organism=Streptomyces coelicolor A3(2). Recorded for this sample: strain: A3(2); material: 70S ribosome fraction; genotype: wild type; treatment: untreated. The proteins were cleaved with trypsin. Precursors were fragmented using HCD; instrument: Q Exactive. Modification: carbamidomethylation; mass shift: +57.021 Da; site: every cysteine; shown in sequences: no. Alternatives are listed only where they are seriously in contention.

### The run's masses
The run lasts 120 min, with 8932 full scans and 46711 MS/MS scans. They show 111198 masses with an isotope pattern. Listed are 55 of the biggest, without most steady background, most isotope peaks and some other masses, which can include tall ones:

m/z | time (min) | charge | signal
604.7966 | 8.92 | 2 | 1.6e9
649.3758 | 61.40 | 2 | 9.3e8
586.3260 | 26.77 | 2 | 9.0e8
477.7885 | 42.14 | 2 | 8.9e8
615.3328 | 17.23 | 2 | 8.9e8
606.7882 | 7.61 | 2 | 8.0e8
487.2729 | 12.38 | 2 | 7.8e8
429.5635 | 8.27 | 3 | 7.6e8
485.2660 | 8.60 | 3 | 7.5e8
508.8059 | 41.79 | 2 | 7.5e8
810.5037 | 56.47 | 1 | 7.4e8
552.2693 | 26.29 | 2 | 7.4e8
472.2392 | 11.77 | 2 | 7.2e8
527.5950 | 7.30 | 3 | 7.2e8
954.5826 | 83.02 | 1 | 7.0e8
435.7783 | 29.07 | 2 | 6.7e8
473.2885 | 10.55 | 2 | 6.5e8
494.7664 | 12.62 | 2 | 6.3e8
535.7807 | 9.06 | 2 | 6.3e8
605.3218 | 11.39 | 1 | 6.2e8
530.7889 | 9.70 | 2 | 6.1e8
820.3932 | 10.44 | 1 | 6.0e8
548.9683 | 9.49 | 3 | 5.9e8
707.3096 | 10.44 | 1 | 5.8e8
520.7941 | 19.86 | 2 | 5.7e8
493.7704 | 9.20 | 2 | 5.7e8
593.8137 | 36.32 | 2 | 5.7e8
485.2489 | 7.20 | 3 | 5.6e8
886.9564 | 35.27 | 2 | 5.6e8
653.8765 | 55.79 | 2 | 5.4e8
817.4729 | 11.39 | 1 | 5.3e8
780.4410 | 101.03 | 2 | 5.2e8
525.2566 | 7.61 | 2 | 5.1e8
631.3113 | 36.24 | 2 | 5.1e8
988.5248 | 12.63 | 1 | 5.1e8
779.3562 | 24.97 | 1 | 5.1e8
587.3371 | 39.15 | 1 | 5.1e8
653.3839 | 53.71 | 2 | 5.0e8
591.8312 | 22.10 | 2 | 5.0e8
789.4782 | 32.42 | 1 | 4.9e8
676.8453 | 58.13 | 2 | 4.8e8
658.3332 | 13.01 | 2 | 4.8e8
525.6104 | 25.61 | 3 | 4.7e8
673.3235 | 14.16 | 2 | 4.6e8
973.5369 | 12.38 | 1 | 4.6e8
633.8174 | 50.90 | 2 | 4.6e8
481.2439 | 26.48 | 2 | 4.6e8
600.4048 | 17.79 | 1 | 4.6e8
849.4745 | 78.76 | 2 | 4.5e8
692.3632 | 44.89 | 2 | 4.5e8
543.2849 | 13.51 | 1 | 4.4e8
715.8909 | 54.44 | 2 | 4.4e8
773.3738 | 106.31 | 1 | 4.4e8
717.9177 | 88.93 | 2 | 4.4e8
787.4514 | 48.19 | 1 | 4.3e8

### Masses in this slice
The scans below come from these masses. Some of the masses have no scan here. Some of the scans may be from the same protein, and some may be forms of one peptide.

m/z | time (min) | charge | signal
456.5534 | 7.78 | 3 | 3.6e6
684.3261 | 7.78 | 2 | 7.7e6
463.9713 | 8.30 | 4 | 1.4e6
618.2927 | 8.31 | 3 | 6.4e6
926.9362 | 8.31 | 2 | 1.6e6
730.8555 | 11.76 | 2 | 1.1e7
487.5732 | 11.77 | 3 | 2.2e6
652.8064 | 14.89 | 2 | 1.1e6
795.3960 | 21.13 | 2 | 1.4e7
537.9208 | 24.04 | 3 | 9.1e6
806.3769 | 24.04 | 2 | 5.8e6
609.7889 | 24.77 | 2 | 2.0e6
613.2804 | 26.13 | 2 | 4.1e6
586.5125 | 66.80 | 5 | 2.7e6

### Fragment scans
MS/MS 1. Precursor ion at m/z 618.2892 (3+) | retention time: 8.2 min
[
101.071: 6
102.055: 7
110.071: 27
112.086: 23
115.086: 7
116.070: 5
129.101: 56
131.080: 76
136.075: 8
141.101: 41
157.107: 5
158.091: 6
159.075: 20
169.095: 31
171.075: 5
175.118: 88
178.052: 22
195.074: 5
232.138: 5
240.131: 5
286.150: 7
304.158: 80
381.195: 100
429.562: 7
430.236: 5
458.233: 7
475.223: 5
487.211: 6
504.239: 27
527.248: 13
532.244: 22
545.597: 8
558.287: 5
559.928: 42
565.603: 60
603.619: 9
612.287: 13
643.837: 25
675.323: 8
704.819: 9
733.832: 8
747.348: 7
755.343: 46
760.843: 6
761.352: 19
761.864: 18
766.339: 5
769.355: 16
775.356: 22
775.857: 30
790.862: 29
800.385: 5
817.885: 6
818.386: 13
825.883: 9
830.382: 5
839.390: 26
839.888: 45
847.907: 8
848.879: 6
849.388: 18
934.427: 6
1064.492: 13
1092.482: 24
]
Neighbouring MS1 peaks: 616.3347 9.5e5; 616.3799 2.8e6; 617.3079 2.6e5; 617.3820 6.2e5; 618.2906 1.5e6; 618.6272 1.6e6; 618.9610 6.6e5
Identified fragments:
175.12 → y1 +R
304.16 → y2 +E
504.24 → y4 +AE
381.20 → y6^2 +TR
527.25 → y8^2 +YE
847.91 → y14^2
565.60 → y14^3
159.08 → b2 +SA
800.39 → b8
1092.48 → b10 +YE
675.32 → b12^2 +TR
775.36 → b14^2 +AE
839.89 → b15^2 +E
157.11 → y1-18
158.09 → y1-17
286.15 → y2-18
487.21 → y4-17
704.82 → y11-17^2
755.34 → y12-17^2
790.86 → y13-17^2
839.39 → y14-17^2
131.08 → a2
1064.49 → a10
612.29 → precursor-18^3
141.10 → internal AP-28
169.10 → internal AP
240.13 → internal APA
458.23 → internal ETRA
102.06 → immonium E
112.09 → immonium R-17
136.08 → immonium Y
775.86 → b14^2 iso1
ID: SAPATSREYETRAEER
Est. probability: 90%
Protein: Pseudouridine synthase (SCO1768, Q9S232)

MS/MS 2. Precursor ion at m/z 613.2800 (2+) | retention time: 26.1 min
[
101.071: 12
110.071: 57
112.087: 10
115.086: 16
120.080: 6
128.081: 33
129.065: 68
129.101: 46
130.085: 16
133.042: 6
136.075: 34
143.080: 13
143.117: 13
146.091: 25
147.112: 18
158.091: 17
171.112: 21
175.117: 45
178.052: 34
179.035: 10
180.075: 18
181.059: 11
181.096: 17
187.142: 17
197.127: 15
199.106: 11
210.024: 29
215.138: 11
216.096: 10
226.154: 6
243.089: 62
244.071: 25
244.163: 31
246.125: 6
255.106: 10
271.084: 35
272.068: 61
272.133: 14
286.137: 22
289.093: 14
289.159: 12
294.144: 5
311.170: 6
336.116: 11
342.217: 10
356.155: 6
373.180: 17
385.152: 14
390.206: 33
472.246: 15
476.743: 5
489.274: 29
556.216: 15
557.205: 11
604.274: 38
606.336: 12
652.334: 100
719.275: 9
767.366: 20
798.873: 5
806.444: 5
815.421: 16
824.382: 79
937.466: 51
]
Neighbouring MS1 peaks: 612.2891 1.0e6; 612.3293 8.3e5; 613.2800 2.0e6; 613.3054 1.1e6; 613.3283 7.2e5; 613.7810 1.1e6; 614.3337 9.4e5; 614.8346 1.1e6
Identified fragments:
175.12 → y1 +R
289.16 → y2 +N
390.21 → y3 +T
489.27 → y4 +V
652.33 → y5 +Y
767.37 → y6 +D
824.38 → y7 +G
937.47 → y8 +L
289.09 → b2 +QC
158.09 → y1-17
272.13 → y2-17
373.18 → y3-17
472.25 → y4-17
271.08 → b2-18
272.07 → b2-17
385.15 → b3-17
556.22 → b5-18
719.28 → b6-18
101.07 → a1
604.27 → precursor-18^2
143.12 → internal LG-28
171.11 → internal LG
216.10 → internal TN
286.14 → internal LGD
336.12 → internal GDY
112.09 → immonium R-17
133.04 → immonium C(cam)
136.08 → immonium Y
ID: QCLGDYVTNR
Est. probability: 99%
Protein: Pseudouridine synthase (SCO1768, Q9S232)

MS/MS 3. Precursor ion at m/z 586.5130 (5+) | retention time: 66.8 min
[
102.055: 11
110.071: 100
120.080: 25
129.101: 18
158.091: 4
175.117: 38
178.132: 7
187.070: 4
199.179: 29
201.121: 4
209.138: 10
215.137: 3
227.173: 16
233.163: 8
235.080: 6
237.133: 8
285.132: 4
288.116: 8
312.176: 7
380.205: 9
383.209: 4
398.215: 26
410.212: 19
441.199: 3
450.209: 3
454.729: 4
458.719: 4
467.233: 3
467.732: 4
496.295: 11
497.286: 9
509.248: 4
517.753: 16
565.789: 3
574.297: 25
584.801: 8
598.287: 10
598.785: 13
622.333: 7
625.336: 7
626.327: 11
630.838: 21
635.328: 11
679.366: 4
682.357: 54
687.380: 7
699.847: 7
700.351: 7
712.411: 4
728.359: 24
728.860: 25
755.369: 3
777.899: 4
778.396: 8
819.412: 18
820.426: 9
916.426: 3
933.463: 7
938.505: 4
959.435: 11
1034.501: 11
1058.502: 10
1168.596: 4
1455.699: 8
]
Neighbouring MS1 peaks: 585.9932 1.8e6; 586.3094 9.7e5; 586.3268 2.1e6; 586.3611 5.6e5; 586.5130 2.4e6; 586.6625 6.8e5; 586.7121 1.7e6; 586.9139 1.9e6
Identified fragments:
175.12 → y1 +R
312.18 → y2 +H
383.21 → y3 +A
496.30 → y4 +L
625.34 → y5 +E
682.36 → y6 +G
819.41 → y7 +H
410.21 → y7^2
933.46 → y8 +N
467.23 → y8^2
1034.50 → y9 +T
517.75 → y9^2
574.30 → y10^2 +L
630.84 → y11^2 +L
687.38 → y12^2 +I
398.22 → b3 +LFH
497.29 → b4 +V
938.51 → b8
1168.60 → b10 +TE
584.80 → b10^2
635.33 → b11^2 +T
699.85 → b12^2 +E
1455.70 → b13 +G
728.36 → b13^2
777.90 → b14^2 +V
158.09 → y1-17
916.43 → y8-17
458.72 → y8-17^2
509.25 → y9-17^2
565.79 → y10-17^2
622.33 → y11-17^2
380.21 → b3-18
626.33 → b11-18^2
233.16 → a2
187.07 → internal EG
199.18 → internal IL-28
209.14 → internal HV-28
215.14 → internal LT
227.17 → internal IL
237.13 → internal HV
285.13 → internal FH
288.12 → internal TEG
102.06 → immonium E
110.07 → immonium H
120.08 → immonium F
467.73 → y8^2 iso1
700.35 → b12^2 iso1
728.86 → b13^2 iso1
778.40 → b14^2 iso1
ID: LFHVGRLDTETEGVILLTNHGELAHR at M+1
Est. probability: 99%
Protein: Pseudouridine synthase (SCO1768, Q9S232)

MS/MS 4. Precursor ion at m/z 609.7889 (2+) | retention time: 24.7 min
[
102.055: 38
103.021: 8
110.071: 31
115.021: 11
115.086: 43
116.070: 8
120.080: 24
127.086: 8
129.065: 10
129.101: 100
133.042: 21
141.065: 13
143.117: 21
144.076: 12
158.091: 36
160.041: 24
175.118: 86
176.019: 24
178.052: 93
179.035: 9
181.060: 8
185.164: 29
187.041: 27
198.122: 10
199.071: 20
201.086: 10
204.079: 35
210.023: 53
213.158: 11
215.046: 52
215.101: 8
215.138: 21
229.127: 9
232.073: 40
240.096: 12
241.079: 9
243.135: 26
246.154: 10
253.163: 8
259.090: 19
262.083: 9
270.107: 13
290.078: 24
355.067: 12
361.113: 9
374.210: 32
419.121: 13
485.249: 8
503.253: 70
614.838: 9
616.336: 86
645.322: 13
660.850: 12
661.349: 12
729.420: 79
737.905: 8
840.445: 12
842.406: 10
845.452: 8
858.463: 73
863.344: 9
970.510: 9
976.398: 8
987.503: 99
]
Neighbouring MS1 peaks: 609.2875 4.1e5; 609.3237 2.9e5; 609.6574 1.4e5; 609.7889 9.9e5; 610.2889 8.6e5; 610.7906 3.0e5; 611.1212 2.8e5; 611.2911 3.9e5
Identified fragments:
175.12 → y1 +R
246.15 → y2 +A
374.21 → y3 +Q
503.25 → y4 +E
616.34 → y5 +I
729.42 → y6 +L
858.46 → y7 +E
987.50 → y8 +E
232.07 → b2 +AC
361.11 → b3 +E
158.09 → y1-17
229.13 → y2-17
840.45 → y7-18
204.08 → a2
241.08 → internal EE-18
259.09 → internal EE
262.08 → internal CE-28
290.08 → internal CE
419.12 → internal CEE
102.06 → immonium E
133.04 → immonium C(cam)
ID: ACEELIEQAR
Est. probability: 99%
Protein: Pseudouridine synthase (SCO1768, Q9S232)

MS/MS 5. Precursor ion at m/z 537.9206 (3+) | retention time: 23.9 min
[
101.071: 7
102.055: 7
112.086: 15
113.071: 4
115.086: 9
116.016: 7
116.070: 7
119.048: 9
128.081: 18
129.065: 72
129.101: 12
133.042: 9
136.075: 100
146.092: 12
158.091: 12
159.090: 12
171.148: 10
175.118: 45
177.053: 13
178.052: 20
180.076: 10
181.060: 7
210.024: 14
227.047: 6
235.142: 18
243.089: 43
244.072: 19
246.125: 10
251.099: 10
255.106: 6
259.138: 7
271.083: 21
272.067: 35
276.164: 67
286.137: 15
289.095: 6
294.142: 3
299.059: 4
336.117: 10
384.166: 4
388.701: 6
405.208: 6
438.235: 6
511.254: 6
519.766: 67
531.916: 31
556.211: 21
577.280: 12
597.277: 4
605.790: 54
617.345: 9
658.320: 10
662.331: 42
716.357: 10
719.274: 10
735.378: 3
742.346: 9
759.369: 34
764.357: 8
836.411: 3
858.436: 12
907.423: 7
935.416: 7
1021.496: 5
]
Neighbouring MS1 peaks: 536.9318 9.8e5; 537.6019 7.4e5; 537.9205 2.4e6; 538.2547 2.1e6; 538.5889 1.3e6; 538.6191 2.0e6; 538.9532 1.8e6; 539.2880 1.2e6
Identified fragments:
175.12 → y1 +R
276.16 → y2 +T
405.21 → y3 +E
388.70 → y6^2 +TNR
438.24 → y7^2 +V
519.77 → y8^2 +Y
577.28 → y9^2 +D
605.79 → y10^2 +G
662.33 → y11^2 +L
742.35 → y12^2 +C
289.10 → b2 +QC
158.09 → y1-17
259.14 → y2-17
658.32 → y5-17
759.37 → y6-17
858.44 → y7-17
1021.50 → y8-17
511.25 → y8-17^2
597.28 → y10-17^2
271.08 → b2-18
272.07 → b2-17
384.17 → b3-18
556.21 → b5-18
719.27 → b6-18
101.07 → a1
531.92 → precursor-18^3
286.14 → internal LGD
336.12 → internal GDY
102.06 → immonium E
112.09 → immonium R-17
133.04 → immonium C(cam)
136.08 → immonium Y
ID: QCLGDYVTNRETR
Est. probability: 99%
Protein: Pseudouridine synthase (SCO1768, Q9S232)

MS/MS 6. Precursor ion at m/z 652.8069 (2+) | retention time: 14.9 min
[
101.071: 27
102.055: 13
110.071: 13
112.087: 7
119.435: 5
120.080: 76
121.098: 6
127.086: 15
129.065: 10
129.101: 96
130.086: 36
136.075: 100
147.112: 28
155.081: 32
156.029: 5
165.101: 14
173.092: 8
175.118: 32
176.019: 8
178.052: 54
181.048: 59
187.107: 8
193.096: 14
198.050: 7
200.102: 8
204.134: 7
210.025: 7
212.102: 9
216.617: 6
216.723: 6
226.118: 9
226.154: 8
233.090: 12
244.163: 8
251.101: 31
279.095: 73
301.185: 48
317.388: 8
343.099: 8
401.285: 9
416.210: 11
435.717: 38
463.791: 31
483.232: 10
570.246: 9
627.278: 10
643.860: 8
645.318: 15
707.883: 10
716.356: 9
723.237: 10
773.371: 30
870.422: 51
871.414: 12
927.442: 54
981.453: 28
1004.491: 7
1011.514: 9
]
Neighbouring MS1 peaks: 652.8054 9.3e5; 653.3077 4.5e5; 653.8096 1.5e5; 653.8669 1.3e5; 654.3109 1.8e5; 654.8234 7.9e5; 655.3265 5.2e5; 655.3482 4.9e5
Identified fragments:
147.11 → y1 +K
244.16 → y2 +P
301.19 → y3 +G
416.21 → y4 +D
645.32 → y6 +TQ
716.36 → y7 +A
773.37 → y8 +G
870.42 → y9 +P
435.72 → y9^2
927.44 → y10 +G
279.10 → b2 +YD
129.10 → y1-18
130.09 → y1-17
226.15 → y2-18
251.10 → a2
127.09 → internal GP-28
129.07 → internal GA
155.08 → internal GP
173.09 → internal AT
212.10 → internal GPG
226.12 → internal PGA
570.25 → internal PGATQD
101.07 → immonium Q
136.08 → immonium Y
ID: YDVGPGATQDGPK
Est. probability: 99%
Protein: Pseudouridine synthase (SCO1768, Q9S232)

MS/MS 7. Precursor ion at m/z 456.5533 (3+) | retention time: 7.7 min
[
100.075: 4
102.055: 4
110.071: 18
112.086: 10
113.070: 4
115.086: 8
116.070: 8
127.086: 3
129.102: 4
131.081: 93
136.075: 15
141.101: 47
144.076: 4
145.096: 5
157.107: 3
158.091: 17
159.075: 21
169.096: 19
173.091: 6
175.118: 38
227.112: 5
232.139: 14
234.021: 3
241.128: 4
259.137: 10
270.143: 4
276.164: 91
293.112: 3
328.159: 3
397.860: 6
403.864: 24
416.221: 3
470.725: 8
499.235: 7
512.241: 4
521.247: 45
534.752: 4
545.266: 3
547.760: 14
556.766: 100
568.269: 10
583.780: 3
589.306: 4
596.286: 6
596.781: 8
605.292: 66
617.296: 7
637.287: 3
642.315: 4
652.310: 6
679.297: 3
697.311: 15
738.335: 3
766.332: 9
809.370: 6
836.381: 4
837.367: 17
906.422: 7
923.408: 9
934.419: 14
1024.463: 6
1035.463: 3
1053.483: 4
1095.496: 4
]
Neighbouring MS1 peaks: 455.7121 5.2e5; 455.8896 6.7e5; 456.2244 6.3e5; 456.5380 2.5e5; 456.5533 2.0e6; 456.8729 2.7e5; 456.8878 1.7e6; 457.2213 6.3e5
Compared with scan 1, the neutral mass is about 485.21 Da lighter. Shared peaks include that scan's b2 and y1. Shifted by that mass, divided by the ion's charge: scan 1's y14^2 to 605.29 (y10^2 here), y14^3 to 403.86 (y10^3 here).
Identified fragments:
175.12 → y1 +R
276.16 → y2 +T
568.27 → y4 +YE
697.31 → y5 +E
470.73 → y7^2 +SR
521.25 → y8^2 +T
556.77 → y9^2 +A
605.29 → y10^2 +P
403.86 → y10^3
159.08 → b2 +SA
157.11 → y1-18
158.09 → y1-17
259.14 → y2-17
679.30 → y5-18
836.38 → y6-17
923.41 → y7-17
1024.46 → y8-17
512.24 → y8-18^2
1095.50 → y9-17
547.76 → y9-18^2
596.29 → y10-18^2
596.78 → y10-17^2
131.08 → a2
141.10 → internal AP-28
145.10 → internal AT-28
169.10 → internal AP
173.09 → internal AT
270.14 → internal PAT
293.11 → internal EY
416.22 → internal ATSR
642.32 → internal PATSRE
102.06 → immonium E
112.09 → immonium R-17
136.08 → immonium Y
ID: SAPATSREYETR
Est. probability: 99%
Protein: Pseudouridine synthase (SCO1768, Q9S232)

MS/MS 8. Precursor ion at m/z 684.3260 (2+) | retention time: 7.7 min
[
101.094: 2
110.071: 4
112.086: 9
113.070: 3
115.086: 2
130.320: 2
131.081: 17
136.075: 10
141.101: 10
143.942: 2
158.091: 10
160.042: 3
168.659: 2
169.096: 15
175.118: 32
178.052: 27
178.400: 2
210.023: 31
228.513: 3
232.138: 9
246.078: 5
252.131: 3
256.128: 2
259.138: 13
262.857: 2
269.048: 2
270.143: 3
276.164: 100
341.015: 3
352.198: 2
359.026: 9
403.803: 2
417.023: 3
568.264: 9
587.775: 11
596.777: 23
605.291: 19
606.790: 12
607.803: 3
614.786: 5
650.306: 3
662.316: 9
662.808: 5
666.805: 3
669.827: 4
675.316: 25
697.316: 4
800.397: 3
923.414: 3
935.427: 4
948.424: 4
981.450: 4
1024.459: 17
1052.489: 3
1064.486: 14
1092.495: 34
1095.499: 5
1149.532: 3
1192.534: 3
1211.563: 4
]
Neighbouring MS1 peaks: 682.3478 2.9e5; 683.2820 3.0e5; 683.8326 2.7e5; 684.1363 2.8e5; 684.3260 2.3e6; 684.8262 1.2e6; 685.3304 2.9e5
Same neutral mass as scan 7, in a different charge state and at about the same time. Recurring here: scan 7's y1, y2, y4, y5 and y10^2.
Identified fragments:
175.12 → y1 +R
276.16 → y2 +T
568.26 → y4 +YE
697.32 → y5 +E
605.29 → y10^2
256.13 → b3 +SAP
800.40 → b8
1092.50 → b10 +YE
158.09 → y1-17
259.14 → y2-17
923.41 → y7-17
1024.46 → y8-17
1095.50 → y9-17
1192.53 → y10-17
596.78 → y10-17^2
131.08 → a2
675.32 → precursor-18^2
141.10 → internal AP-28
169.10 → internal AP
252.13 → internal PAT-18
270.14 → internal PAT
112.09 → immonium R-17
136.08 → immonium Y
ID: SAPATSREYETR
Est. probability: 99%
Protein: Pseudouridine synthase (SCO1768, Q9S232)

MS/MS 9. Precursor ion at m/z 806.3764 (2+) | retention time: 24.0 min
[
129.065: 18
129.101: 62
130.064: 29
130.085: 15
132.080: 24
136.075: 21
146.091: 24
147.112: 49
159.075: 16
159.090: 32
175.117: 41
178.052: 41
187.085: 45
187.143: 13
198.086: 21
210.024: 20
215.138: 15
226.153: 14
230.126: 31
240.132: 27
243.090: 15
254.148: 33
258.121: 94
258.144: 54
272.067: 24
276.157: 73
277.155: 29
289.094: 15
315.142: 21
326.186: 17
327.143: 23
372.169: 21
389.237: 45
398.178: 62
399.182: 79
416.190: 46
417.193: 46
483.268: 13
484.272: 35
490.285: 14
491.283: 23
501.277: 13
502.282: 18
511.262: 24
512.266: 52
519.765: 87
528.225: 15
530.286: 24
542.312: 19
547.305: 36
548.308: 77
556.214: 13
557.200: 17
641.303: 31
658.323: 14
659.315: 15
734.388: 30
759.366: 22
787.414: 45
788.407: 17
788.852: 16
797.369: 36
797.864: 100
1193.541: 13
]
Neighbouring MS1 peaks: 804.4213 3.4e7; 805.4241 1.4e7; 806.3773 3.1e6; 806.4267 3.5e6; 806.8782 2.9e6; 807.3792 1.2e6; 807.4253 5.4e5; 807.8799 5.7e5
The same neutral mass as scan 5, at another charge and at about the same time. Recurring here: that scan's b2, y1 and y8^2.
Identified fragments:
175.12 → y1 +R
519.77 → y8^2
289.09 → b2 +QC
658.32 → y5-17
759.37 → y6-17
511.26 → y8-17^2
1193.54 → y10-17
272.07 → b2-17
556.21 → b5-18
557.20 → b5-17
797.37 → precursor-18^2
797.86 → precursor-17^2
136.08 → immonium Y
ID: QCLGDYVTNRETR
Est. probability: 90%
Protein: Pseudouridine synthase (SCO1768, Q9S232)

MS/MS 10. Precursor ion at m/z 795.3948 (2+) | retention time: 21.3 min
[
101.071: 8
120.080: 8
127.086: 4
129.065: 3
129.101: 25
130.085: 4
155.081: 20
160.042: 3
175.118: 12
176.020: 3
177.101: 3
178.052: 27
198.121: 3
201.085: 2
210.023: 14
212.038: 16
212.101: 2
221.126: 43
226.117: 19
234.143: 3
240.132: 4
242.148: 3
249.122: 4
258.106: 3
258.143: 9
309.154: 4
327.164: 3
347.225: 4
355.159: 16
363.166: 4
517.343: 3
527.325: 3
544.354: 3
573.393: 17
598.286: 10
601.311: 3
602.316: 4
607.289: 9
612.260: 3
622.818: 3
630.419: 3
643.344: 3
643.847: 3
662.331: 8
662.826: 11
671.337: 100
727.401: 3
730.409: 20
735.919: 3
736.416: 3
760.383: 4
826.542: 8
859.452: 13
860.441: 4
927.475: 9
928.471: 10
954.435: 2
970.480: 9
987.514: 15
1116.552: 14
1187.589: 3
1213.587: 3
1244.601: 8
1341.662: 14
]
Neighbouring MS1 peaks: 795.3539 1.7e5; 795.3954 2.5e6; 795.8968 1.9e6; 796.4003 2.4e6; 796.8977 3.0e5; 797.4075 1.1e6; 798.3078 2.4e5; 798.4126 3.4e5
Identified fragments:
544.35 → y4
730.41 → y6 +GE
859.45 → y7 +E
987.51 → y8 +Q
1116.55 → y9 +E
1187.59 → y10 +A
1244.60 → y11 +G
622.82 → y11^2
1341.66 → y12 +P
671.34 → y12^2
249.12 → b2 +TF
129.10 → y1-18
130.09 → y1-17
258.14 → y2-17
527.33 → y4-17
970.48 → y8-17
662.33 → y12-18^2
662.83 → y12-17^2
221.13 → a2
127.09 → internal PG-28
129.07 → internal GA
155.08 → internal PG
201.09 → internal AE
226.12 → internal PGA
242.15 → internal LQ
258.11 → internal EQ
355.16 → internal PGAE
612.26 → internal PGAEQE
101.07 → immonium Q
120.08 → immonium F
ID: TFPGAEQEGERLQK
Est. probability: 99%
Protein: Pseudouridine synthase (SCO1768, Q9S232)

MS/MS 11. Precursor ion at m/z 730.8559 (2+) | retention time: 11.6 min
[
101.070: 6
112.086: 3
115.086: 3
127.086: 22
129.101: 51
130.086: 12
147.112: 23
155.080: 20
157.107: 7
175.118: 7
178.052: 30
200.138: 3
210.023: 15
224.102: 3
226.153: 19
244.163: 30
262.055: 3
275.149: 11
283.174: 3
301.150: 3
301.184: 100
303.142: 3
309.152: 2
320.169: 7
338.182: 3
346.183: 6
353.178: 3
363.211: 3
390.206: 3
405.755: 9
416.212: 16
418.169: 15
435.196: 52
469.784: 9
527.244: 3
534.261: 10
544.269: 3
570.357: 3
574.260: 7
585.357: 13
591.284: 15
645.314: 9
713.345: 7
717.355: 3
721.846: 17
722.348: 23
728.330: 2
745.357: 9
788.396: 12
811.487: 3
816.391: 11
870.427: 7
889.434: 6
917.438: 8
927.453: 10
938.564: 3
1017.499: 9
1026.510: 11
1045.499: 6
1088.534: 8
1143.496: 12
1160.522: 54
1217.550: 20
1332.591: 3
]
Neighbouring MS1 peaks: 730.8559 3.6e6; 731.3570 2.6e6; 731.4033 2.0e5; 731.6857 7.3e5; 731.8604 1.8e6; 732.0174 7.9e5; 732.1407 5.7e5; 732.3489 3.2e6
Against scan 6, this peptide measures about 156.10 Da heavier. Shared peaks include that scan's y1, y2, y3, y4, y6, y9 and y10. Shifted by that mass: that scan's b2 to 435.20 (b3 here).
Identified fragments:
147.11 → y1 +K
244.16 → y2 +P
301.18 → y3 +G
416.21 → y4 +D
544.27 → y5 +Q
645.31 → y6 +T
870.43 → y9 +PGA
927.45 → y10 +G
1026.51 → y11 +V
320.17 → b2 +RY
435.20 → b3 +D
534.26 → b4 +V
591.28 → b5 +G
745.36 → b7 +PG
816.39 → b8 +A
917.44 → b9 +T
1045.50 → b10 +Q
1160.52 → b11 +D
1217.55 → b12 +G
129.10 → y1-18
130.09 → y1-17
226.15 → y2-18
283.17 → y3-18
527.24 → y5-17
303.14 → b2-17
418.17 → b3-17
574.26 → b5-17
728.33 → b7-17
1143.50 → b11-17
788.40 → a8
1017.50 → a10
721.85 → precursor-18^2
722.35 → precursor-17^2
127.09 → internal GP-28
155.08 → internal GP
301.15 → internal ATQ
101.07 → immonium Q
112.09 → immonium R-17
ID: RYDVGPGATQDGPK
Est. probability: 99%
Protein: Pseudouridine synthase (SCO1768, Q9S232)

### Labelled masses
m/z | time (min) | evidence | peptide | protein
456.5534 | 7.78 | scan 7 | SAPATSREYETR | Pseudouridine synthase (Q9S232)
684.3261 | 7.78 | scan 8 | SAPATSREYETR | Pseudouridine synthase (Q9S232)
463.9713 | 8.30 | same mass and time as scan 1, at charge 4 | SAPATSREYETRAEER | Pseudouridine synthase (Q9S232)
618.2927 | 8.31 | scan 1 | SAPATSREYETRAEER | Pseudouridine synthase (Q9S232)
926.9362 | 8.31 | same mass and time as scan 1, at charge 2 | SAPATSREYETRAEER | Pseudouridine synthase (Q9S232)
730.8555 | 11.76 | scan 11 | RYDVGPGATQDGPK | Pseudouridine synthase (Q9S232)
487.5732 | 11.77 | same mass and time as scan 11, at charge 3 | RYDVGPGATQDGPK | Pseudouridine synthase (Q9S232)
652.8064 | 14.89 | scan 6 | YDVGPGATQDGPK | Pseudouridine synthase (Q9S232)
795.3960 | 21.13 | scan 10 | TFPGAEQEGERLQK | Pseudouridine synthase (Q9S232)
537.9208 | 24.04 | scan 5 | QCLGDYVTNRETR | Pseudouridine synthase (Q9S232)
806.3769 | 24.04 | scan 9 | QCLGDYVTNRETR | Pseudouridine synthase (Q9S232)
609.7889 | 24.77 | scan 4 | ACEELIEQAR | Pseudouridine synthase (Q9S232)
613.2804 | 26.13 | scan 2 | QCLGDYVTNR | Pseudouridine synthase (Q9S232)
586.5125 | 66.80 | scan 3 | LFHVGRLDTETEGVILLTNHGELAHR at M+1 | Pseudouridine synthase (Q9S232)

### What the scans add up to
- Scans 1, 2, 3, 4, 5, 6, 7, 8, 9, 10 and 11: 9 peptides of Pseudouridine synthase (SCO1768, Q9S232). These scans cover residues 58-71, 95-110, 126-139, 151-160 and 216-254 of its 371 residues.